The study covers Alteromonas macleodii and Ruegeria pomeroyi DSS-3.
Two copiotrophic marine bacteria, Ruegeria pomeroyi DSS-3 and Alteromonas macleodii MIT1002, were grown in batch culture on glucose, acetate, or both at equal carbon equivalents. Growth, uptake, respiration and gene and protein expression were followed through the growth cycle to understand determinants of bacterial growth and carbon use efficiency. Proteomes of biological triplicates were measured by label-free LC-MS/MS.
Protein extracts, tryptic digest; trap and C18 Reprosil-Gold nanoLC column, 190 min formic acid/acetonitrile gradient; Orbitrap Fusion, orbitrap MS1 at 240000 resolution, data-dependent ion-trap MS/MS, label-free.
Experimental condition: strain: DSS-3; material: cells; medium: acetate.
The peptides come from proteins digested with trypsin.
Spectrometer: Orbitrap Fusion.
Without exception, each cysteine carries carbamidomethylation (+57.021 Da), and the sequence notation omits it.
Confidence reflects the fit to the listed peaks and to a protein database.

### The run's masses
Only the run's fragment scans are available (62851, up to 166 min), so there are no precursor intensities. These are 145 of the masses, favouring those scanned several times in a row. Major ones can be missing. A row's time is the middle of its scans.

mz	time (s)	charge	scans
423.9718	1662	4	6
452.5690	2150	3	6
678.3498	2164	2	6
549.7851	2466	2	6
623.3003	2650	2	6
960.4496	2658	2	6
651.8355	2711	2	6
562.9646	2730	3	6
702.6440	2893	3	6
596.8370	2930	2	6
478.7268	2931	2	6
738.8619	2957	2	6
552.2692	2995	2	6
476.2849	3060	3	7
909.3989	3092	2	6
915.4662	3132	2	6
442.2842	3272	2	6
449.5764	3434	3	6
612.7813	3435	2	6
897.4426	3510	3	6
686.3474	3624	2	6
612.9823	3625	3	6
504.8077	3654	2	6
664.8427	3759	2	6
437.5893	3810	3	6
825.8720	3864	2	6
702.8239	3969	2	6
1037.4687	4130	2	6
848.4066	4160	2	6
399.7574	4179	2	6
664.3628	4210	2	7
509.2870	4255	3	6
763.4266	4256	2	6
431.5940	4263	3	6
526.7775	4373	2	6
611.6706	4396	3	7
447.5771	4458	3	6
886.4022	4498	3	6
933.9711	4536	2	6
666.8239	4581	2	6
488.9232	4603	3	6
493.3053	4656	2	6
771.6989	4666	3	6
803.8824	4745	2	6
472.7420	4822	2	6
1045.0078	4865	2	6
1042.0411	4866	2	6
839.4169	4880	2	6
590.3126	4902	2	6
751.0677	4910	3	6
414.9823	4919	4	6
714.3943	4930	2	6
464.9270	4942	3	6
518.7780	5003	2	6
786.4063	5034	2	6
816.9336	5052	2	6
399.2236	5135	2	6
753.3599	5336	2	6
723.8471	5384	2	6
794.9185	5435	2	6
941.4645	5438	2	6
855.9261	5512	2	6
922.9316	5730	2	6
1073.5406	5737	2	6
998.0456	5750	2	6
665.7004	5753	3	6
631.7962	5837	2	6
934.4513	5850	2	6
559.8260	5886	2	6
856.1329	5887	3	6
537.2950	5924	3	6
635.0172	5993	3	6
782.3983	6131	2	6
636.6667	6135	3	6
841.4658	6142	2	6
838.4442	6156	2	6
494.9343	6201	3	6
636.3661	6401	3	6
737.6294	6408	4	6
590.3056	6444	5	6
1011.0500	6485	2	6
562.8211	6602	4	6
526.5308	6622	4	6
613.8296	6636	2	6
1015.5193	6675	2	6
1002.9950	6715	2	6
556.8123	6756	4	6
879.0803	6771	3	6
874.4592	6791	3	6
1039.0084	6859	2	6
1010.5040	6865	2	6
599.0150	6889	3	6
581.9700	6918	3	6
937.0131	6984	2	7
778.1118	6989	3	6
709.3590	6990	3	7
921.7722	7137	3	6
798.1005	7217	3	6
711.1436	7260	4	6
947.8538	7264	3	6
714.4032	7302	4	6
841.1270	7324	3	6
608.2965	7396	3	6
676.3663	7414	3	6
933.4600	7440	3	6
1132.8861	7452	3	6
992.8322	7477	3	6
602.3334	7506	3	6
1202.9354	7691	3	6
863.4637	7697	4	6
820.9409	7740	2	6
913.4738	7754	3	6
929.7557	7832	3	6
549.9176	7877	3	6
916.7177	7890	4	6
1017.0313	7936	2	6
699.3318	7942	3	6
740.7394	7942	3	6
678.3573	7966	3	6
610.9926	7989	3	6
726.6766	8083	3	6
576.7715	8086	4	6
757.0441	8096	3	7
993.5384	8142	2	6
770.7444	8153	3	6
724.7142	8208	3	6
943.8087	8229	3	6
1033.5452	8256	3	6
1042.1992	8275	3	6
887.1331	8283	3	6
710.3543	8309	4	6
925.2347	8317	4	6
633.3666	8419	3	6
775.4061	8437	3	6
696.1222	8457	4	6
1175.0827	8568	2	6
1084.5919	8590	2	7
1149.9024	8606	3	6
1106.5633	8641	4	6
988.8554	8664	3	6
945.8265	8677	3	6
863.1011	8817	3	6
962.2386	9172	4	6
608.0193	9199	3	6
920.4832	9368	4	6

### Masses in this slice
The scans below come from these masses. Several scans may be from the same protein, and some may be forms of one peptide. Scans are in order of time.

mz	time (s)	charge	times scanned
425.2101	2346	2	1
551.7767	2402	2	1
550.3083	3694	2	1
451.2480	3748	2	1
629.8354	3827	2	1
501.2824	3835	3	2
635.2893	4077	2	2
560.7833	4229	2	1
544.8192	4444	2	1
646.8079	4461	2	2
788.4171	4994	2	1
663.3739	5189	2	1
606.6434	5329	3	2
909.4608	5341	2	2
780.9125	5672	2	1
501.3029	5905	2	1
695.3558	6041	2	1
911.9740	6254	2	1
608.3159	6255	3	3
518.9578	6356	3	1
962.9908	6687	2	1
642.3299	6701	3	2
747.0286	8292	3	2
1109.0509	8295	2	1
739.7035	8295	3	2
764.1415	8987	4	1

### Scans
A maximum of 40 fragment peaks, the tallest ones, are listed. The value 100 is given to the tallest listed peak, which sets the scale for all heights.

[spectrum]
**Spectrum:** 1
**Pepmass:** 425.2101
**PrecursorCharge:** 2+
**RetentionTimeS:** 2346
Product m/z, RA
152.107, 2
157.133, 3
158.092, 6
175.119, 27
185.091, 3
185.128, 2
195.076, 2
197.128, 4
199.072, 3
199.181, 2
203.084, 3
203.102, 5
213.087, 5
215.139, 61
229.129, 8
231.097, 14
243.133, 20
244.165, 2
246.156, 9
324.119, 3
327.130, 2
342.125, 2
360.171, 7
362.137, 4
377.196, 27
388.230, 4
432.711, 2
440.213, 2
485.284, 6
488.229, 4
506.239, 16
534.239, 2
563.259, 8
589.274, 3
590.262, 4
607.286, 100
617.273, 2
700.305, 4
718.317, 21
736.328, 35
Shortlist:
1. LETEMAR (prob. 0.99)
Peaks accounted for: 158.092 = y1-NH3, 175.119 = y1, 203.084 = internal-MA, 203.102 = internal-ET-CO, 213.087 = internal-ET-H2O, 215.139 = a2, 229.129 = y2-NH3, 231.097 = internal-ET, 243.133 = b2, 246.156 = y2, 360.171 = y3-NH3, 362.137 = internal-TEM, 377.196 = y3, 488.229 = y4-H2O, 506.239 = y4, 589.274 = y5-H2O, 590.262 = y5-NH3, 607.286 = y5, 718.317 = y6-H2O, 736.328 = y6

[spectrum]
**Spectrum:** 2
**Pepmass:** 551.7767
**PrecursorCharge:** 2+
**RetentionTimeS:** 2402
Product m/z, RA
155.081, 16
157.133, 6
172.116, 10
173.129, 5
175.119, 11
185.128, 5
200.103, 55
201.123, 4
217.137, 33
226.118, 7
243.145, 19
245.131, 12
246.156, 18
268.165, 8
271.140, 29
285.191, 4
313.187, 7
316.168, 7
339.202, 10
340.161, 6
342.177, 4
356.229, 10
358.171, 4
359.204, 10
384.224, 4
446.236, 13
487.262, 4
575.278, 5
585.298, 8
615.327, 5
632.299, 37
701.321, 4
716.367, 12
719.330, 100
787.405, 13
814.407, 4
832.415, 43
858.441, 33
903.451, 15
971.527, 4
Shortlist:
1. AGAALSGEAEAR (prob. 0.99)
Peaks accounted for: 157.133 = internal-AL-CO, 173.129 = internal-LS-CO, 175.119 = y1, 185.128 = internal-AL, 200.103 = b3, 201.123 = internal-LS, 243.145 = a4, 246.156 = y2, 271.140 = b4, 313.187 = internal-GAAL, 356.229 = a5, 358.171 = y3-NH3, 384.224 = b5, 446.236 = y4, 575.278 = y5, 632.299 = y6, 701.321 = y7-H2O, 719.330 = y7, 814.407 = y8-H2O, 832.415 = y8, 903.451 = y9
Further peaks fit a co-eluting peptide: MLAATQQPSR (2+), giving 245.131 = b2, 316.168 = b3, 359.204 = y3, 487.262 = y4, 716.367 = y6, 787.405 = y7, 858.441 = y8, 971.527 = y9

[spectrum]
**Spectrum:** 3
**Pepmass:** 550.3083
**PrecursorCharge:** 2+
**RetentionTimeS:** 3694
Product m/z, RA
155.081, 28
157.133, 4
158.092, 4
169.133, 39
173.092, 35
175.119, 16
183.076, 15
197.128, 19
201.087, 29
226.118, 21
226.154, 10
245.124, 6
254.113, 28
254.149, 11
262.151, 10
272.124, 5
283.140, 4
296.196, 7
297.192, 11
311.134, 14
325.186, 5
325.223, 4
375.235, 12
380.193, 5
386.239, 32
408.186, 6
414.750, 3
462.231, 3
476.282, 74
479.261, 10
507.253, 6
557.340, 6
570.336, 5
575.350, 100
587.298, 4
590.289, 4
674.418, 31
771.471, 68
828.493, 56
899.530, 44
Shortlist:
1. EAAGPVVTLSR (prob. 0.99)
Peaks accounted for: 155.081 = internal-GP, 158.092 = y1-NH3, 169.133 = internal-PV-CO, 173.092 = a2, 175.119 = y1, 183.076 = b2-H2O, 197.128 = internal-PV, 201.087 = b2, 226.118 = internal-AGP, 245.124 = y2-NH3, 254.113 = b3-H2O, 254.149 = internal-GPV, 262.151 = y2, 272.124 = b3, 296.196 = internal-PVV, 311.134 = b4-H2O, 325.186 = internal-AGPV, 375.235 = y3, 386.239 = y7^2, 408.186 = b5-H2O, 414.750 = y8^2, 476.282 = y4, 507.253 = b6-H2O, 557.340 = y5-H2O, 575.350 = y5, 674.418 = y6, 771.471 = y7, 828.493 = y8, 899.530 = y9

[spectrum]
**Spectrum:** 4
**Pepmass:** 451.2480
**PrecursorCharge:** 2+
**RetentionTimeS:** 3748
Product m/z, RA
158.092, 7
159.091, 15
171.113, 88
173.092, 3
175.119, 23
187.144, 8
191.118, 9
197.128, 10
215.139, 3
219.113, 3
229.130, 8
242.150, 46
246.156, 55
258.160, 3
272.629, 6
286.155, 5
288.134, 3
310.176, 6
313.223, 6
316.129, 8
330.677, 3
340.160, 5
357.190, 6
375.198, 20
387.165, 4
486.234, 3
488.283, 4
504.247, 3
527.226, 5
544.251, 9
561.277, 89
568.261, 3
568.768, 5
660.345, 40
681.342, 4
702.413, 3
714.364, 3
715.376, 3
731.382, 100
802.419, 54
Shortlist:
1. VAAVWEAR (prob. 0.99)
Peaks accounted for: 158.092 = y1-NH3, 159.091 = imm W, 171.113 = b2, 175.119 = y1, 229.130 = y2-NH3, 242.150 = b3, 246.156 = y2, 258.160 = internal-VW-CO, 272.629 = y4-NH3^2, 286.155 = internal-VW, 288.134 = internal-WE-CO, 316.129 = internal-WE, 330.677 = y5^2, 357.190 = y3-H2O, 375.198 = y3, 387.165 = internal-WEA, 486.234 = internal-AVWE, 544.251 = y4-NH3, 561.277 = y4, 660.345 = y5, 731.382 = y6, 802.419 = y7

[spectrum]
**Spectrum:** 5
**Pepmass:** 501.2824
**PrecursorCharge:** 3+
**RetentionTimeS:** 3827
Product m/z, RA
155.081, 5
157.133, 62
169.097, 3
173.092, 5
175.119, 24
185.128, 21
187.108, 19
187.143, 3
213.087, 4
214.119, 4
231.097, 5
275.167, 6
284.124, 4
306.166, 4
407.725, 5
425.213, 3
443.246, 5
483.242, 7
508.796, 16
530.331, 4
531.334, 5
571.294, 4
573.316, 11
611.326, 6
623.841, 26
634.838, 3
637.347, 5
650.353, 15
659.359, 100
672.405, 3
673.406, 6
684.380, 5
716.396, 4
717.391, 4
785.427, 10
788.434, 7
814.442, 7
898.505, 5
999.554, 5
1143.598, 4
Shortlist:
1. AIATETLTLRQER (prob. 0.90)
Peaks accounted for: 155.081 = internal-AT-H2O, 157.133 = a2, 173.092 = internal-AT, 175.119 = y1, 185.128 = b2, 213.087 = internal-TE-H2O, 231.097 = internal-TE, 508.796 = y8^2, 571.294 = y4-NH3, 573.316 = y9^2, 623.841 = y10^2, 650.353 = y11-H2O^2, 659.359 = y11^2, 684.380 = y5-NH3, 785.427 = y6-NH3, 898.505 = y7-NH3, 999.554 = y8-NH3

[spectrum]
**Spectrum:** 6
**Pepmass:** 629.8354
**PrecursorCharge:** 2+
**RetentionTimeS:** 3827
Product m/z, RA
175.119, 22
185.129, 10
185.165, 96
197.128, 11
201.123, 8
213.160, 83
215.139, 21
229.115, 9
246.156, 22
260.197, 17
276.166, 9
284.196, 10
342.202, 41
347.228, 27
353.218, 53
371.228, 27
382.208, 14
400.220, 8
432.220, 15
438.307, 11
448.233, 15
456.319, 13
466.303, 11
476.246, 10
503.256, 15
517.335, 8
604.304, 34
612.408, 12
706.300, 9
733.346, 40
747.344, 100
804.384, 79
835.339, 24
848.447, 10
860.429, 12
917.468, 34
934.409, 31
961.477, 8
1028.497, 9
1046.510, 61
Shortlist:
1. LVEIAETAGEAR (prob. 0.99)
Peaks accounted for: 175.119 = y1, 185.129 = internal-IA, 185.165 = a2, 213.160 = b2, 246.156 = y2, 342.202 = b3, 432.220 = y4, 503.256 = y5, 604.304 = y6, 733.346 = y7, 804.384 = y8, 917.468 = y9, 1028.497 = y10-H2O, 1046.510 = y10
Further peaks fit a co-eluting peptide: VLIVEDDAETR (2+), giving 276.166 = y2, 476.246 = y4, 706.300 = y6, 835.339 = y7, 934.409 = y8

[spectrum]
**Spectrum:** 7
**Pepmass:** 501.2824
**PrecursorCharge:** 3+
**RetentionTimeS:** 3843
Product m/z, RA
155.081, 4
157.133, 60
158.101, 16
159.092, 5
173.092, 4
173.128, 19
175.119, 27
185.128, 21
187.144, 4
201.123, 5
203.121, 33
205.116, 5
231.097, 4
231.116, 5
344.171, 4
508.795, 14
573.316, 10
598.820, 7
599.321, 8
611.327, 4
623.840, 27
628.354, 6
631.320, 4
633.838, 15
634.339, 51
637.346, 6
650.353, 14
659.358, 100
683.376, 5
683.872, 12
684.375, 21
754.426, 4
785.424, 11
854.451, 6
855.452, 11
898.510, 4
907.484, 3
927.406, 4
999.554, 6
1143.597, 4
The same precursor as scan 5 and at about the same time. Shared peaks include scan 5's b2, y1, y8^2, y9^2, y10^2 and y11^2.
Shortlist:
1. AIATETLTLRQER (prob. 0.90)
Peaks accounted for: 155.081 = internal-AT-H2O, 157.133 = a2, 173.092 = internal-AT, 175.119 = y1, 185.128 = b2, 231.097 = internal-TE, 508.795 = y8^2, 573.316 = y9^2, 623.840 = y10^2, 650.353 = y11-H2O^2, 659.358 = y11^2, 684.375 = y5-NH3, 785.424 = y6-NH3, 898.510 = y7-NH3, 999.554 = y8-NH3

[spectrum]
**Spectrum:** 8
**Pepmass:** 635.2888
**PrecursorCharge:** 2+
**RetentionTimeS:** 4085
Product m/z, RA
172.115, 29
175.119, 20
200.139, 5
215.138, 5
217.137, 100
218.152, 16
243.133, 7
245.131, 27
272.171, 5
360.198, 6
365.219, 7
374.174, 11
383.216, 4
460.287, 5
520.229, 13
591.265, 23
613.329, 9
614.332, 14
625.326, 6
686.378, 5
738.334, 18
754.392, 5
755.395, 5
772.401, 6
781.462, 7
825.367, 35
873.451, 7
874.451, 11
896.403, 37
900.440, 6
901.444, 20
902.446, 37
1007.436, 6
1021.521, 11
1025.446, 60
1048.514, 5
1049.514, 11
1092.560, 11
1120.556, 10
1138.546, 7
Shortlist:
1. MIEASFACANR (prob. 0.99)
Peaks accounted for: 175.119 = y1, 215.138 = internal-IE-CO, 217.137 = a2, 243.133 = internal-IE, 245.131 = b2, 360.198 = y3, 374.174 = b3, 520.229 = y4, 591.265 = y5, 738.334 = y6, 825.367 = y7, 896.403 = y8, 1007.436 = y9-H2O, 1025.446 = y9

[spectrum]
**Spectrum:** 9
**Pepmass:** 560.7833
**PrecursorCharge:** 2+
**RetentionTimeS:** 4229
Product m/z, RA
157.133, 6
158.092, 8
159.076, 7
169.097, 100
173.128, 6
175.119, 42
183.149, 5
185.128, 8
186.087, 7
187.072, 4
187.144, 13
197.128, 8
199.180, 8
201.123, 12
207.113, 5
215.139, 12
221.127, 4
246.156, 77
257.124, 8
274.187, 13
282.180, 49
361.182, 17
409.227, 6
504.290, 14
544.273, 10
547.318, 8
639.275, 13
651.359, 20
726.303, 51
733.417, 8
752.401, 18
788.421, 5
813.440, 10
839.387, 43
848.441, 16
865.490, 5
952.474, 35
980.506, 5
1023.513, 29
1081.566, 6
Shortlist:
1. PALLSYDDAR (prob. 0.99)
Peaks accounted for: 157.133 = internal-AL-CO, 158.092 = y1-NH3, 159.076 = internal-DA-CO, 169.097 = b2, 173.128 = internal-LS-CO, 175.119 = y1, 185.128 = internal-AL, 187.072 = internal-DA, 201.123 = internal-LS, 246.156 = y2, 282.180 = b3, 361.182 = y3, 639.275 = y5, 726.303 = y6, 839.387 = y7, 952.474 = y8, 1023.513 = y9

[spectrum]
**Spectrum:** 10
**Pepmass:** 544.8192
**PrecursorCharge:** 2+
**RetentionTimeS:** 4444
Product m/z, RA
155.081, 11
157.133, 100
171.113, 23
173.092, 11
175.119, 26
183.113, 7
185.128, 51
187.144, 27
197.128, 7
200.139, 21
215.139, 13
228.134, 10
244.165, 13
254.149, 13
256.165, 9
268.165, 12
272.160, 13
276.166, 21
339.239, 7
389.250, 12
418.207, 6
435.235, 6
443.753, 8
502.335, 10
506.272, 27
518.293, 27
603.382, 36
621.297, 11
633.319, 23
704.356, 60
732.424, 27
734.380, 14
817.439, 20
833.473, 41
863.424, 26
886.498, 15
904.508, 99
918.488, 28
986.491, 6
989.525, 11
Shortlist:
1. AIATETLTLR (prob. 0.99)
Peaks accounted for: 155.081 = internal-AT-H2O, 157.133 = a2, 173.092 = internal-AT, 175.119 = y1, 185.128 = b2, 187.144 = internal-TL-CO, 197.128 = internal-TL-H2O, 215.139 = internal-TL, 256.165 = b3, 389.250 = y3, 443.753 = y8-H2O^2, 502.335 = y4, 603.382 = y5, 732.424 = y6, 833.473 = y7, 886.498 = y8-H2O, 904.508 = y8
Further peaks fit a co-eluting peptide: VATLADLETR (2+), giving 171.113 = b2, 272.160 = b3, 276.166 = y2, 518.293 = y4, 633.319 = y5, 704.356 = y6, 817.439 = y7, 918.488 = y8, 989.525 = y9

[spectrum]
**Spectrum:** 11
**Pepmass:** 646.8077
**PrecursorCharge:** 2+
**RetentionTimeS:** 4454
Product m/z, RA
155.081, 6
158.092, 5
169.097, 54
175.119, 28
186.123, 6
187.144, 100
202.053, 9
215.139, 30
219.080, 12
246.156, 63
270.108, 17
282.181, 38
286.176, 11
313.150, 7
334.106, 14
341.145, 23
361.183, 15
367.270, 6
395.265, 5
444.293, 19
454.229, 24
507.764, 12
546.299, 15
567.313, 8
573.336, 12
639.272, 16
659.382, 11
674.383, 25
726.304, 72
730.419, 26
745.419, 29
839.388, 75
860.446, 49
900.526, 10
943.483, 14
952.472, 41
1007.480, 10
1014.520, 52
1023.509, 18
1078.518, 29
Against scan 9, the neutral mass is about 172.05 Da heavier. The peaks in common include that scan's y1, y2, y3, y5, y6, y7, y8 and y9. Moved by the same mass: that scan's b2 to 341.145 (b4 here), b3 to 454.229 (b5 here).
Shortlist:
1. GDPALLSYDDAR (prob. 0.99)
Peaks accounted for: 158.092 = y1-NH3, 175.119 = y1, 246.156 = y2, 270.108 = b3, 282.181 = internal-PAL, 313.150 = a4, 341.145 = b4, 361.183 = y3, 395.265 = internal-PALL, 454.229 = b5, 567.313 = b6, 639.272 = y5, 726.304 = y6, 839.388 = y7, 952.472 = y8, 1023.509 = y9

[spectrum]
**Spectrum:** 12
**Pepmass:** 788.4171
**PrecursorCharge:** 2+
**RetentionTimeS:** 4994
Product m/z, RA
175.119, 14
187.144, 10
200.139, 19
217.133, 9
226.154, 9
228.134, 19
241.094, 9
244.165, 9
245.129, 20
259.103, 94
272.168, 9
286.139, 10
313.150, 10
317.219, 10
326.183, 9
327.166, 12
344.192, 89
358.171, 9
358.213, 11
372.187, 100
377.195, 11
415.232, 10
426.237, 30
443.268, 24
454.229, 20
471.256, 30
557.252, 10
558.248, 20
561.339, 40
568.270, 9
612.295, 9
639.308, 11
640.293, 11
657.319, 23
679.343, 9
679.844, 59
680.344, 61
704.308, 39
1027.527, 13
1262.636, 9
Shortlist: unassigned

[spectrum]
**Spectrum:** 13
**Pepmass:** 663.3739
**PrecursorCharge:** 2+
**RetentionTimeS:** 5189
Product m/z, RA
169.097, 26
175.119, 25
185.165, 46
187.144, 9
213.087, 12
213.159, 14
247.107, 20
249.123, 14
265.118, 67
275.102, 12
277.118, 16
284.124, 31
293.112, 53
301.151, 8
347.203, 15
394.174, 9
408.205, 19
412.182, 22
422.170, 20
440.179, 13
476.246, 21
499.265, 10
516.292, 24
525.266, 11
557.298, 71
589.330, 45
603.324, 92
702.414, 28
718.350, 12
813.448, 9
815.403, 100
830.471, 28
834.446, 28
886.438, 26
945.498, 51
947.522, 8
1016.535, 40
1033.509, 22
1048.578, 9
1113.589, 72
Shortlist:
1. IVPADQLLETAR (prob. 0.99)
Peaks accounted for: 169.097 = internal-PA, 175.119 = y1, 185.165 = a2, 213.159 = b2, 284.124 = internal-PAD, 347.203 = y3, 412.182 = internal-PADQ, 476.246 = y4, 525.266 = internal-PADQL, 557.298 = y10^2, 589.330 = y5, 702.414 = y6, 813.448 = y7-NH3, 830.471 = y7, 945.498 = y8, 1016.535 = y9, 1113.589 = y10
Further peaks fit a co-eluting peptide: EYFAPDSPPFR (2+), giving 293.112 = b2, 440.179 = b3, 516.292 = y4, 603.324 = y5, 718.350 = y6, 815.403 = y7, 886.438 = y8, 1033.509 = y9

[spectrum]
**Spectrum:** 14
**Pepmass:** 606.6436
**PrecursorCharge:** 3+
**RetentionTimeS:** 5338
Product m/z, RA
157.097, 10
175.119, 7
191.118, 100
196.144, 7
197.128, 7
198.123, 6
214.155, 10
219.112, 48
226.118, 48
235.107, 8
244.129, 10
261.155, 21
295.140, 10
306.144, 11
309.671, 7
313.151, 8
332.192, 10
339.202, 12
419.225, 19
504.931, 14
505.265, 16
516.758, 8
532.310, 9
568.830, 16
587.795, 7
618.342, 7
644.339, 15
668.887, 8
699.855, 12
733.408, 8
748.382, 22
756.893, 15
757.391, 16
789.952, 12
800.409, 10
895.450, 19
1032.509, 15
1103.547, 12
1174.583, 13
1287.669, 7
Shortlist:
1. AFSPQLAAHFSEISANK (prob. 0.99)
Peaks accounted for: 191.118 = a2, 198.123 = internal-PQ-CO, 219.112 = b2, 226.118 = internal-PQ, 235.107 = internal-FS, 244.129 = y2-NH3, 261.155 = y2, 295.140 = internal-SPQ-H2O, 306.144 = b3, 313.151 = internal-SPQ, 332.192 = y3, 339.202 = internal-PQL, 419.225 = y4, 504.931 = y14^3, 505.265 = y14^3 iso1, 516.758 = y9^2, 532.310 = y5, 587.795 = y11^2, 644.339 = b6, 699.855 = y13-NH3^2, 748.382 = y7, 756.893 = y14^2, 757.391 = y14^2 iso1, 800.409 = y15^2, 895.450 = y8, 1032.509 = y9, 1103.547 = y10, 1174.583 = y11, 1287.669 = y12

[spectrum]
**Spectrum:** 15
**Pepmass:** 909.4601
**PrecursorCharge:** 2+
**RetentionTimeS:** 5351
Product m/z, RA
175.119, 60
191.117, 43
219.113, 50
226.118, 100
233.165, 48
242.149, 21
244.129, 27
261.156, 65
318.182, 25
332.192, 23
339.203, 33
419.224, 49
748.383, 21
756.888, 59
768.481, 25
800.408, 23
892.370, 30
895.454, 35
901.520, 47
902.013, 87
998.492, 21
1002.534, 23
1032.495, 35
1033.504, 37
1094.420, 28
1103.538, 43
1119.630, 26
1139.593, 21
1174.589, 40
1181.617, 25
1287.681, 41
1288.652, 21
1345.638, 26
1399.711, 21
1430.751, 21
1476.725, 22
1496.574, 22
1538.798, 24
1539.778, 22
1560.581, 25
Same neutral mass as scan 14, at another charge and at about the same time. Shared peaks include scan 14's y7, y8, y9, y10, y11, y12, y14^2 and y15^2.
Shortlist:
1. AFSPQLAAHFSEISANK (prob. 0.99)
Peaks accounted for: 191.117 = a2, 219.113 = b2, 226.118 = internal-PQ, 242.149 = internal-QL, 244.129 = y2-NH3, 261.156 = y2, 332.192 = y3, 339.203 = internal-PQL, 419.224 = y4, 748.383 = y7, 756.888 = y14^2, 800.408 = y15^2, 895.454 = y8, 1032.495 = y9, 1033.504 = y9 iso1, 1103.538 = y10, 1174.589 = y11, 1287.681 = y12, 1399.711 = b13, 1539.778 = b15-H2O

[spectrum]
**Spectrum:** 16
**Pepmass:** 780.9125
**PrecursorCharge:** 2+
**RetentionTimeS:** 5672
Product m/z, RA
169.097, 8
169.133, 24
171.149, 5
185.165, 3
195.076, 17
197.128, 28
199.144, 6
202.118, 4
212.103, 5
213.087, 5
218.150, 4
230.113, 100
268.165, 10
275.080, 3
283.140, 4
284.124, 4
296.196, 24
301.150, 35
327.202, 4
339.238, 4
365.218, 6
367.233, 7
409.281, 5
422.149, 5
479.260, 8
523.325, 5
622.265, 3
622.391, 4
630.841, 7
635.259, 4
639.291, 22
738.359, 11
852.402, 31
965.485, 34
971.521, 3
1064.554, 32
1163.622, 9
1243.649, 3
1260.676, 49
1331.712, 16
Shortlist:
1. TQAPVVINVCNFAK (prob. 0.99)
Peaks accounted for: 169.097 = internal-AP, 169.133 = internal-PV-CO, 171.149 = internal-VV-CO, 197.128 = internal-PV, 199.144 = internal-VV, 202.118 = a2, 212.103 = b2-H2O, 213.087 = b2-NH3, 218.150 = y2, 230.113 = b2, 268.165 = internal-APV, 275.080 = internal-CN, 283.140 = b3-H2O, 284.124 = b3-NH3, 296.196 = internal-PVV, 301.150 = b3, 327.202 = internal-VIN, 365.218 = y3, 367.233 = internal-APVV, 409.281 = internal-PVVI, 422.149 = internal-CNF, 479.260 = y4, 523.325 = internal-PVVIN, 622.265 = y5-NH3, 622.391 = internal-PVVINV, 630.841 = y11^2, 639.291 = y5, 738.359 = y6, 852.402 = y7, 965.485 = y8, 1064.554 = y9, 1163.622 = y10, 1243.649 = y11-NH3, 1260.676 = y11, 1331.712 = y12

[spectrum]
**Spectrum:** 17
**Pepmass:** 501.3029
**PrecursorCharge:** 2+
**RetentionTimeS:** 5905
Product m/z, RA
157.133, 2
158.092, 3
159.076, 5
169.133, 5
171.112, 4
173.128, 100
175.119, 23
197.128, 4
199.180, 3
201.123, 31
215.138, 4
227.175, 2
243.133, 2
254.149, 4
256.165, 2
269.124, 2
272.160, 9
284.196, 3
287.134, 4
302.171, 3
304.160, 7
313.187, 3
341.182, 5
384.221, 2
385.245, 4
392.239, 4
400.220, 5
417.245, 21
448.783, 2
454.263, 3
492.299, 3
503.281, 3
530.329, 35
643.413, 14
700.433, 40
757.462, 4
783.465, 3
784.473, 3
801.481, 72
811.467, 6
Shortlist:
1. SLTGLLLER (prob. 0.99)
Peaks accounted for: 158.092 = y1-NH3, 159.076 = internal-TG, 171.112 = internal-GL, 173.128 = a2, 175.119 = y1, 197.128 = internal-LT-H2O, 199.180 = internal-LL-CO, 201.123 = b2, 215.138 = internal-LT, 227.175 = internal-LL, 243.133 = internal-LE, 254.149 = internal-LTG-H2O, 272.160 = internal-LTG, 284.196 = internal-GLL, 287.134 = y2-NH3, 302.171 = b3, 304.160 = y2, 341.182 = b4-H2O, 385.245 = internal-LTGL, 392.239 = y7-H2O^2, 400.220 = y3-NH3, 417.245 = y3, 448.783 = y8-H2O^2, 454.263 = b5-H2O, 492.299 = prec-H2O^2, 530.329 = y4, 643.413 = y5, 700.433 = y6, 783.465 = y7-H2O, 784.473 = y7-H2O iso1, 801.481 = y7

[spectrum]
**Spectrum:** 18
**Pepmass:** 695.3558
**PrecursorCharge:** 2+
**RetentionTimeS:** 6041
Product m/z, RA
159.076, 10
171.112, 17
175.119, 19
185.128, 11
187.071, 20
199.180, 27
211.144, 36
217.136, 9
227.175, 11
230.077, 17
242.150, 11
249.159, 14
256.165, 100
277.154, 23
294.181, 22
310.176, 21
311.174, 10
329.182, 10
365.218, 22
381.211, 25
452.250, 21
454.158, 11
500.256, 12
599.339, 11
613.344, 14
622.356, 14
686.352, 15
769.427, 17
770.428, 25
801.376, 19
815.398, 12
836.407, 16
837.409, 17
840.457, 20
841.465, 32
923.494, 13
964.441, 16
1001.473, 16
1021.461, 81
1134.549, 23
Shortlist:
1. AALLGYDSFAAYK (prob. 0.99)
Peaks accounted for: 256.165 = b3, 310.176 = y2, 381.211 = y3, 452.250 = y4, 686.352 = y6, 801.376 = y7, 964.441 = y8, 1021.461 = y9, 1134.549 = y10
Further peaks fit a co-eluting peptide: ADDNMAFSGLAFK (2+), giving 187.071 = b2, 294.181 = y2, 365.218 = y3, 622.356 = y6, 769.427 = y7, 840.457 = y8

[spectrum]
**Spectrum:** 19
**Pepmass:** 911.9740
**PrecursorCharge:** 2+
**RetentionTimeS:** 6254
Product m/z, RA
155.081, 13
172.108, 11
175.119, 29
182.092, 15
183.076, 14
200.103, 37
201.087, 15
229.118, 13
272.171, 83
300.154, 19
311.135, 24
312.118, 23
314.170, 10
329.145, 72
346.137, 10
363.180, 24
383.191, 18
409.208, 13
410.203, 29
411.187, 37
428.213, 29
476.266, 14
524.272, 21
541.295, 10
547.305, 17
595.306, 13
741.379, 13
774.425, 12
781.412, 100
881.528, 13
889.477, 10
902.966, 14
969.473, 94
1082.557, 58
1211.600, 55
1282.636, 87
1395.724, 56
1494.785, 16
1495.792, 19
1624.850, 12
Shortlist:
1. QAEVLAELGMPHAIGMR (prob. 0.90)
Peaks accounted for: 172.108 = a2, 175.119 = y1, 182.092 = b2-H2O, 183.076 = b2-NH3, 200.103 = b2, 201.087 = internal-AE, 229.118 = internal-EV, 300.154 = internal-AEV, 311.135 = b3-H2O, 312.118 = b3-NH3, 314.170 = internal-LAE, 329.145 = b3, 363.180 = y3, 410.203 = b4-H2O, 411.187 = b4-NH3, 428.213 = b4, 476.266 = y4, 524.272 = b5-NH3, 541.295 = b5, 547.305 = y5, 595.306 = b6-NH3, 741.379 = b7, 781.412 = y7, 902.966 = prec-H2O^2, 969.473 = y9, 1082.557 = y10, 1211.600 = y11, 1282.636 = y12, 1395.724 = y13, 1494.785 = y14, 1495.792 = y14 iso1

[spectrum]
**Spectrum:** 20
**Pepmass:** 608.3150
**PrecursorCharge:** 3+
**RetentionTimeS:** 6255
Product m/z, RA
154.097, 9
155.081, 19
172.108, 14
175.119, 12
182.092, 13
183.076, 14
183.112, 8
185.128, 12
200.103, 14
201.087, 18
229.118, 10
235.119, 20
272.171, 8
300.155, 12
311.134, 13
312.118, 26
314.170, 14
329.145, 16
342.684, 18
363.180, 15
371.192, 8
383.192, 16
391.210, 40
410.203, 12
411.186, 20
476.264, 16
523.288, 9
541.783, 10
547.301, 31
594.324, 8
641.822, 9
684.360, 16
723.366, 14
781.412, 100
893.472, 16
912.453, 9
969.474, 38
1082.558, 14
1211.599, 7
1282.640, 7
Same neutral mass as scan 19, in a different charge state and at about the same time. Shared peaks include that scan's y3, y4, y5, y7, y9, y10, y11 and y12.
Shortlist:
1. QAEVLAELGMPHAIGMR (prob. 0.99)
Peaks accounted for: 172.108 = a2, 175.119 = y1, 182.092 = y3^2, 183.076 = b2-NH3, 185.128 = internal-LA, 200.103 = b2, 201.087 = internal-AE, 229.118 = internal-EV, 235.119 = internal-PH, 300.155 = internal-AEV, 311.134 = b3-H2O, 312.118 = b3-NH3, 314.170 = internal-LAE, 329.145 = b3, 342.684 = y6^2, 363.180 = y3, 371.192 = internal-AELG, 391.210 = y7^2, 410.203 = b4-H2O, 411.186 = b4-NH3, 476.264 = y4, 523.288 = b5-H2O, 541.783 = y10^2, 547.301 = y5, 594.324 = b6-H2O, 641.822 = y12^2, 684.360 = y6, 723.366 = b7-H2O, 781.412 = y7, 893.472 = b9-H2O, 912.453 = y8, 969.474 = y9, 1082.558 = y10, 1211.599 = y11, 1282.640 = y12

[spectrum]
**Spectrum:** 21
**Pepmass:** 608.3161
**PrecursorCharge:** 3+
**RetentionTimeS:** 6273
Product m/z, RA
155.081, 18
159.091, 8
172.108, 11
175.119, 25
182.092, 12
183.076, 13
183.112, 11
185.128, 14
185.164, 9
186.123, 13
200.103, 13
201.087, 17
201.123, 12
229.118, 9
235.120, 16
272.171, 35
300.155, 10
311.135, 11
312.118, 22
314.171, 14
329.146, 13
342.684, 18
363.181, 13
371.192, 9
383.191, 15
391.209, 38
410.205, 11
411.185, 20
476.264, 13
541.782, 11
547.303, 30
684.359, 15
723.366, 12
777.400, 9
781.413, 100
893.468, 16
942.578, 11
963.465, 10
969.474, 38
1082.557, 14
Same precursor as scan 20 and at about the same time. Shared peaks include scan 20's y5, y6, y6^2, y7, y7^2, y9, y10 and y10^2.
Shortlist:
1. QAEVLAELGMPHAIGMR (prob. 0.99)
Peaks accounted for: 172.108 = a2, 175.119 = y1, 182.092 = y3^2, 183.076 = b2-NH3, 185.128 = internal-LA, 200.103 = b2, 201.087 = internal-AE, 201.123 = internal-EV-CO, 229.118 = internal-EV, 235.120 = internal-PH, 300.155 = internal-AEV, 311.135 = b3-H2O, 312.118 = b3-NH3, 314.171 = internal-LAE, 329.146 = b3, 342.684 = y6^2, 363.181 = y3, 371.192 = internal-AELG, 391.209 = y7^2, 410.205 = b4-H2O, 411.185 = b4-NH3, 476.264 = y4, 541.782 = y10^2, 547.303 = y5, 684.359 = y6, 723.366 = b7-H2O, 781.413 = y7, 893.468 = b9-H2O, 969.474 = y9, 1082.557 = y10

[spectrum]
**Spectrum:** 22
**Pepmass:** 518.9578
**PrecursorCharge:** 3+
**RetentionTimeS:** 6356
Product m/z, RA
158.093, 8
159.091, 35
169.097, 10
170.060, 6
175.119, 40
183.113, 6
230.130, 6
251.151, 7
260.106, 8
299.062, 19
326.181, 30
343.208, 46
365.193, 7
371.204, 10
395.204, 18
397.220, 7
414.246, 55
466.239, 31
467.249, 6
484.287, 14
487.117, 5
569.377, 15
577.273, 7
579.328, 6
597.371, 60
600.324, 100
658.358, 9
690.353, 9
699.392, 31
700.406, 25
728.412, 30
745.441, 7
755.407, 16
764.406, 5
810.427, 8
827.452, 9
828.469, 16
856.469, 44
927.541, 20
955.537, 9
Shortlist:
1. VRDLLMQVWAPAR (prob. 0.99)
Peaks accounted for: 158.093 = y1-NH3, 159.091 = imm W, 169.097 = internal-AP, 175.119 = y1, 260.106 = internal-MQ, 326.181 = y3-NH3, 343.208 = y3, 371.204 = b3, 397.220 = y4-NH3, 414.246 = y4, 484.287 = b4, 569.377 = a5, 597.371 = b5, 600.324 = y5, 699.392 = y6, 728.412 = b6, 810.427 = y7-NH3, 827.452 = y7, 828.469 = a7, 856.469 = b7, 927.541 = a8, 955.537 = b8

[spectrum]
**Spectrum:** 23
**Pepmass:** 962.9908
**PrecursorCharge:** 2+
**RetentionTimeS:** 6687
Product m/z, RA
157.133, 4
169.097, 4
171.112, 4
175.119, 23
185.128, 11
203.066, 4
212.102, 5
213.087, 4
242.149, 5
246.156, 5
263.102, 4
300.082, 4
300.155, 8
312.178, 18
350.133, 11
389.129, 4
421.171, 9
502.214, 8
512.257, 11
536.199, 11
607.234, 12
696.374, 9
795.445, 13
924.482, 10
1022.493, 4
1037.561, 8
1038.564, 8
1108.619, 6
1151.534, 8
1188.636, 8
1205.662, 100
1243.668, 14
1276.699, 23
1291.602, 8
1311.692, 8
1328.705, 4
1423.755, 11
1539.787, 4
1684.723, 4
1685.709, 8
Shortlist:
1. IADSDFAPALEVALAEHR (prob. 0.99)
Peaks accounted for: 157.133 = a2, 169.097 = internal-AP, 171.112 = internal-VA, 175.119 = y1, 185.128 = b2, 203.066 = internal-DS, 263.102 = internal-DF, 300.155 = b3, 312.178 = y2, 350.133 = internal-SDF, 389.129 = internal-ADSD, 421.171 = internal-SDFA, 502.214 = b5, 512.257 = y4, 696.374 = y6, 795.445 = y7, 924.482 = y8, 1108.619 = y10, 1188.636 = y11-NH3, 1205.662 = y11, 1276.699 = y12, 1423.755 = y13

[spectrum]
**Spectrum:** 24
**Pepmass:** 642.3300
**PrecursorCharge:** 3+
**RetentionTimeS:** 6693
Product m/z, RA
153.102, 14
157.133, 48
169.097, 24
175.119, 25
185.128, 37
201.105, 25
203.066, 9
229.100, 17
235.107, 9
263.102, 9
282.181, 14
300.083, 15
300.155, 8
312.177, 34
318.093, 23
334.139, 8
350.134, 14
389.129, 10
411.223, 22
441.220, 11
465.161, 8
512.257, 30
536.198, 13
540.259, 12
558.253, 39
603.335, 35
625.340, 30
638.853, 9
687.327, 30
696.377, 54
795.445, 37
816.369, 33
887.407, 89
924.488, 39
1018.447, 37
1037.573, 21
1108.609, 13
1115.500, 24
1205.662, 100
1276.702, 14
The same neutral mass as scan 23, at another charge and at about the same time. Recurring here: scan 23's y2, y4, y6, y7, y8, y10, y11 and y12.
Shortlist:
1. IADSDFAPALEVALAEHR (prob. 0.99)
Peaks accounted for: 157.133 = a2, 169.097 = internal-AP, 175.119 = y1, 185.128 = b2, 203.066 = internal-DS, 235.107 = internal-DF-CO, 263.102 = internal-DF, 282.181 = internal-PAL, 300.083 = internal-DSD-H2O, 300.155 = b3, 312.177 = y2, 318.093 = internal-DSD, 334.139 = internal-DFA, 350.134 = internal-SDF, 389.129 = internal-ADSD, 411.223 = internal-PALE, 441.220 = y3, 465.161 = internal-DSDF, 512.257 = y4, 603.335 = y11^2, 625.340 = y5, 638.853 = y12^2, 696.377 = y6, 795.445 = y7, 924.488 = y8, 1037.573 = y9, 1108.609 = y10, 1205.662 = y11, 1276.702 = y12

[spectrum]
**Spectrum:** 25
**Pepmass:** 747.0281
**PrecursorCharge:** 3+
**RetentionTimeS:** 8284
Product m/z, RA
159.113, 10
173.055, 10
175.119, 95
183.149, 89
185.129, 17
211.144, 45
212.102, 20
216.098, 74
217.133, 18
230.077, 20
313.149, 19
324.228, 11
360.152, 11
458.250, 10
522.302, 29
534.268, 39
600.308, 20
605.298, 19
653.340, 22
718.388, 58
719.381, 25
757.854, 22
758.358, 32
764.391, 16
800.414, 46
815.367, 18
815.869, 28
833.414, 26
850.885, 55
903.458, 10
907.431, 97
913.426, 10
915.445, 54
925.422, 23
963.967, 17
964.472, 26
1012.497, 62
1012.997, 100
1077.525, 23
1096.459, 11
Shortlist:
1. TNPILADWQTPFDIAPFDR with a sodium ion in place of a proton (+21.982 Da) (unlocalised) (prob. 0.90)
Peaks accounted for: 175.119 = y1, 183.149 = internal-PI-CO, 185.129 = internal-LA, 211.144 = internal-PI, 212.102 = internal-NP, 216.098 = b2, 313.149 = b3, 324.228 = internal-PIL, 360.152 = internal-PFD, 534.268 = y4, 605.298 = y5, 718.388 = y6, 815.367 = y13^2, 815.869 = y13^2 iso1, 833.414 = y7, 850.885 = y14^2, 907.431 = y15^2, 915.445 = b8-H2O, 963.967 = y16^2, 964.472 = y16^2 iso1, 1012.497 = y17^2, 1012.997 = y17^2 iso1, 1077.525 = y9

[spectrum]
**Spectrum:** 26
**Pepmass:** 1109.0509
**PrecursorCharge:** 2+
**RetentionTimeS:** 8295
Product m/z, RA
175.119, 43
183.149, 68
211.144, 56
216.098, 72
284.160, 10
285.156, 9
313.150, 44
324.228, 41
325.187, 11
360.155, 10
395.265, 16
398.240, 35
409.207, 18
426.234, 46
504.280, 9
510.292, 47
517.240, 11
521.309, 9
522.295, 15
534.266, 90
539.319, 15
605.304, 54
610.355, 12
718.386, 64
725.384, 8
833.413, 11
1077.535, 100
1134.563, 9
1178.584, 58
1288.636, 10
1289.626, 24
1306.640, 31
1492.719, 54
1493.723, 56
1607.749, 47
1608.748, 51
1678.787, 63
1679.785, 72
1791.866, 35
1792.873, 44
Against scan 25, the neutral mass is about 21.98 Da lighter. The peaks in common include scan 25's b2, b3, y1, y4, y5, y6, y7 and y9.
Shortlist:
1. TNPILADWQTPFDIAPFDR (prob. 0.99)
Peaks accounted for: 175.119 = y1, 183.149 = internal-PI-CO, 211.144 = internal-PI, 216.098 = b2, 285.156 = a3, 313.150 = b3, 324.228 = internal-PIL, 325.187 = internal-NPI, 360.155 = internal-PFD, 395.265 = internal-PILA, 398.240 = a4, 409.207 = b4-NH3, 426.234 = b4, 510.292 = internal-PILAD, 517.240 = y4-NH3, 521.309 = b5-H2O, 522.295 = b5-NH3, 534.266 = y4, 539.319 = b5, 605.304 = y5, 610.355 = b6, 718.386 = y6, 725.384 = b7, 833.413 = y7, 1077.535 = y9, 1178.584 = y10, 1288.636 = y11-H2O, 1289.626 = y11-NH3, 1306.640 = y11, 1492.719 = y12, 1493.723 = y12 iso1, 1607.749 = y13, 1608.748 = y13 iso1, 1678.787 = y14, 1679.785 = y14 iso1, 1791.866 = y15, 1792.873 = y15 iso1

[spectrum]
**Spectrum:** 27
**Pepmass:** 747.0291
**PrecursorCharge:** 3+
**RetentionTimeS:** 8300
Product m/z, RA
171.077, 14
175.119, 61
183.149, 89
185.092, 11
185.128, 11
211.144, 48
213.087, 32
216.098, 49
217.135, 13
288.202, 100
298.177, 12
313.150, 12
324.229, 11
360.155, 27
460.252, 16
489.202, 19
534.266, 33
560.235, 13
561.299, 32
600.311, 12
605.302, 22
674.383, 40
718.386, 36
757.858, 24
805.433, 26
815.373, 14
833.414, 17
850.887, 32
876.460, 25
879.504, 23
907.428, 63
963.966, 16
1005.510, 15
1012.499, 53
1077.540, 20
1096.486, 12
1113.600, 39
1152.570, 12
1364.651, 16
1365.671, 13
Same precursor as scan 25 and at about the same time. Recurring here: that scan's y6, y7, y9, y13^2, y14^2, y15^2, y16^2 and y17^2.
Shortlist:
1. TNPILADWQTPFDIAPFDR, carrying a sodium ion in place of a proton (+21.982 Da) at an undetermined site (prob. 0.90)
Peaks accounted for: 175.119 = y1, 216.098 = b2, 313.150 = b3, 324.229 = internal-PIL, 360.155 = internal-PFD, 534.266 = y4, 605.302 = y5, 718.386 = y6, 815.373 = y13^2, 833.414 = y7, 850.887 = y14^2, 907.428 = y15^2, 963.966 = y16^2, 1012.499 = y17^2, 1077.540 = y9

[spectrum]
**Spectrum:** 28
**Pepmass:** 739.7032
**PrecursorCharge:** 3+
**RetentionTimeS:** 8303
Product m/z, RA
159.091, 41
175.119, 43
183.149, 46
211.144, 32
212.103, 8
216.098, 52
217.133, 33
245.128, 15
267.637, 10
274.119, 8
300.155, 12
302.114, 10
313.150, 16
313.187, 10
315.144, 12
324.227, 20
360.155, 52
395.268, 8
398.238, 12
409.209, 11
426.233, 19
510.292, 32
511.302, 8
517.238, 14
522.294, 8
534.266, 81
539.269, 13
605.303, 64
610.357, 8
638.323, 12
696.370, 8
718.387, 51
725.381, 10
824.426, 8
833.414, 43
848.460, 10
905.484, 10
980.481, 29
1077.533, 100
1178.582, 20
Same neutral mass as scan 26, in a different charge state and at about the same time. Shared peaks include scan 26's b7, y1, y4, y5, y6, y7, y9 and y10.
Shortlist:
1. TNPILADWQTPFDIAPFDR (prob. 0.99)
Peaks accounted for: 159.091 = imm W, 175.119 = y1, 183.149 = internal-PI-CO, 211.144 = internal-PI, 212.103 = internal-NP, 216.098 = b2, 217.133 = internal-PF-CO, 245.128 = internal-PF, 267.637 = y4^2, 274.119 = internal-DW-CO, 300.155 = internal-LAD, 302.114 = internal-DW, 313.150 = b3, 315.144 = internal-WQ, 324.227 = internal-PIL, 360.155 = internal-PFD, 395.268 = internal-PILA, 398.238 = a4, 409.209 = b4-NH3, 426.233 = b4, 510.292 = internal-PILAD, 517.238 = y4-NH3, 522.294 = b5-NH3, 534.266 = y4, 539.269 = y9^2, 605.303 = y5, 610.357 = b6, 696.370 = internal-PILADW, 718.387 = y6, 725.381 = b7, 833.414 = y7, 980.481 = y8, 1077.533 = y9, 1178.582 = y10
Further peaks fit a co-eluting peptide: QALVAEVPHLAQIDQVPENAVEALEQGPLGTASFR (5+), giving 313.187 = b3, 638.323 = y6, 848.460 = y8, 905.484 = y9

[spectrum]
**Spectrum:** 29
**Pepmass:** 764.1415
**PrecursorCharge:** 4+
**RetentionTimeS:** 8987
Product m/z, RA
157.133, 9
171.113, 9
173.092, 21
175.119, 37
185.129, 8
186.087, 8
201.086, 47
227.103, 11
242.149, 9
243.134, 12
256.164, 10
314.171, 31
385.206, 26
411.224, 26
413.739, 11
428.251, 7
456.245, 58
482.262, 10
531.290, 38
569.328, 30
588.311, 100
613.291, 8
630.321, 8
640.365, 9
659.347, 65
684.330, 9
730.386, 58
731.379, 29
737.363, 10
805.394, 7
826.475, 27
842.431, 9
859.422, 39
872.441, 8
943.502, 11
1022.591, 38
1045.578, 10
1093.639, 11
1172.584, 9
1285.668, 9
Shortlist:
1. AEIAAIADSPEAPTFANVIEALEAAGGALDR (prob. 0.99)
Peaks accounted for: 157.133 = internal-IA-CO, 173.092 = a2, 175.119 = y1, 185.129 = internal-IA, 186.087 = internal-AN, 201.086 = b2, 227.103 = internal-PE, 242.149 = internal-GAL, 243.134 = internal-EI, 256.164 = internal-IAA, 314.171 = b3, 385.206 = b4, 428.251 = a5, 456.245 = b5, 531.290 = y5, 569.328 = b6, 588.311 = y6, 630.321 = internal-PTFANV, 640.365 = b7, 659.347 = y7, 730.386 = y8, 842.431 = b9, 859.422 = y9, 1172.584 = y12, 1285.668 = y13

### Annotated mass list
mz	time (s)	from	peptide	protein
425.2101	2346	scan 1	LETEMAR	Peptidyl-dipeptidase, putative (Q5LWC8)
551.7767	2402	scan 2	AGAALSGEAEAR	Peptidyl-dipeptidase, putative (Q5LWC8)
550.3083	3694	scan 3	EAAGPVVTLSR	Peptidyl-dipeptidase, putative (Q5LWC8)
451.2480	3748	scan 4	VAAVWEAR	Peptidyl-dipeptidase, putative (Q5LWC8)
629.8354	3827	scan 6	LVEIAETAGEAR	Enoyl-CoA hydratase/isomerase family protein (Q5LMX3)
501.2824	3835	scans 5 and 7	AIATETLTLRQER	Peptidyl-dipeptidase, putative (Q5LWC8)
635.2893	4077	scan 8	MIEASFACANR	Peptidyl-dipeptidase, putative (Q5LWC8)
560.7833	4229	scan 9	PALLSYDDAR	Peptidyl-dipeptidase, putative (Q5LWC8)
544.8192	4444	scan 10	AIATETLTLR	Peptidyl-dipeptidase, putative (Q5LWC8)
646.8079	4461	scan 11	GDPALLSYDDAR	Peptidyl-dipeptidase, putative (Q5LWC8)
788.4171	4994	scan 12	unassigned	-
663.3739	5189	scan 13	IVPADQLLETAR	Enoyl-CoA hydratase/isomerase family protein (Q5LMX3)
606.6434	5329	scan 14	AFSPQLAAHFSEISANK	Peptidyl-dipeptidase, putative (Q5LWC8)
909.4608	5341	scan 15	AFSPQLAAHFSEISANK	Peptidyl-dipeptidase, putative (Q5LWC8)
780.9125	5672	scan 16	TQAPVVINVCNFAK	Peptidyl-dipeptidase, putative (Q5LWC8)
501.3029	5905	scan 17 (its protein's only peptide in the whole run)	SLTGLLLER	ATP synthase beta subunit/transription termination factor rho (Q5LUZ5) (rests on one peptide)
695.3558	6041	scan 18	AALLGYDSFAAYK	Peptidyl-dipeptidase, putative (Q5LWC8)
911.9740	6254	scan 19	QAEVLAELGMPHAIGMR	Peptidyl-dipeptidase, putative (Q5LWC8)
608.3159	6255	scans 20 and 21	QAEVLAELGMPHAIGMR	Peptidyl-dipeptidase, putative (Q5LWC8)
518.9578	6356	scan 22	VRDLLMQVWAPAR	Peptidyl-dipeptidase, putative (Q5LWC8)
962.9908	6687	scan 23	IADSDFAPALEVALAEHR	Peptidyl-dipeptidase, putative (Q5LWC8)
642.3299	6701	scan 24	IADSDFAPALEVALAEHR	Peptidyl-dipeptidase, putative (Q5LWC8)
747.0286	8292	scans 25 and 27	TNPILADWQTPFDIAPFDR, carrying a sodium ion in place of a proton (+21.982 Da) at an undetermined site	Peptidyl-dipeptidase, putative (Q5LWC8)
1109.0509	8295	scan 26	TNPILADWQTPFDIAPFDR	Peptidyl-dipeptidase, putative (Q5LWC8)
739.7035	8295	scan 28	TNPILADWQTPFDIAPFDR	Peptidyl-dipeptidase, putative (Q5LWC8)
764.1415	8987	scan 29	AEIAAIADSPEAPTFANVIEALEAAGGALDR	Peptidyl-dipeptidase, putative (Q5LWC8)

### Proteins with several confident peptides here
- Scans 1, 2, 3, 4, 5, 7, 8, 9, 10, 11, 14, 15, 16, 18, 19, 20, 21, 22, 23, 24, 25, 26, 27, 28 and 29: 17 peptides of Peptidyl-dipeptidase, putative (SPO0414, Q5LWC8). These scans cover residues 2-69, 92-108, 114-121, 144-155, 209-219, 256-288, 293-305, 361-371, 432-457 and 565-581 of its 671 residues.
- Scans 6 and 13: 2 peptides of Enoyl-CoA hydratase/isomerase family protein (SPO3439, Q5LMX3). These scans cover residues 32-43 and 169-180 of its 202 residues.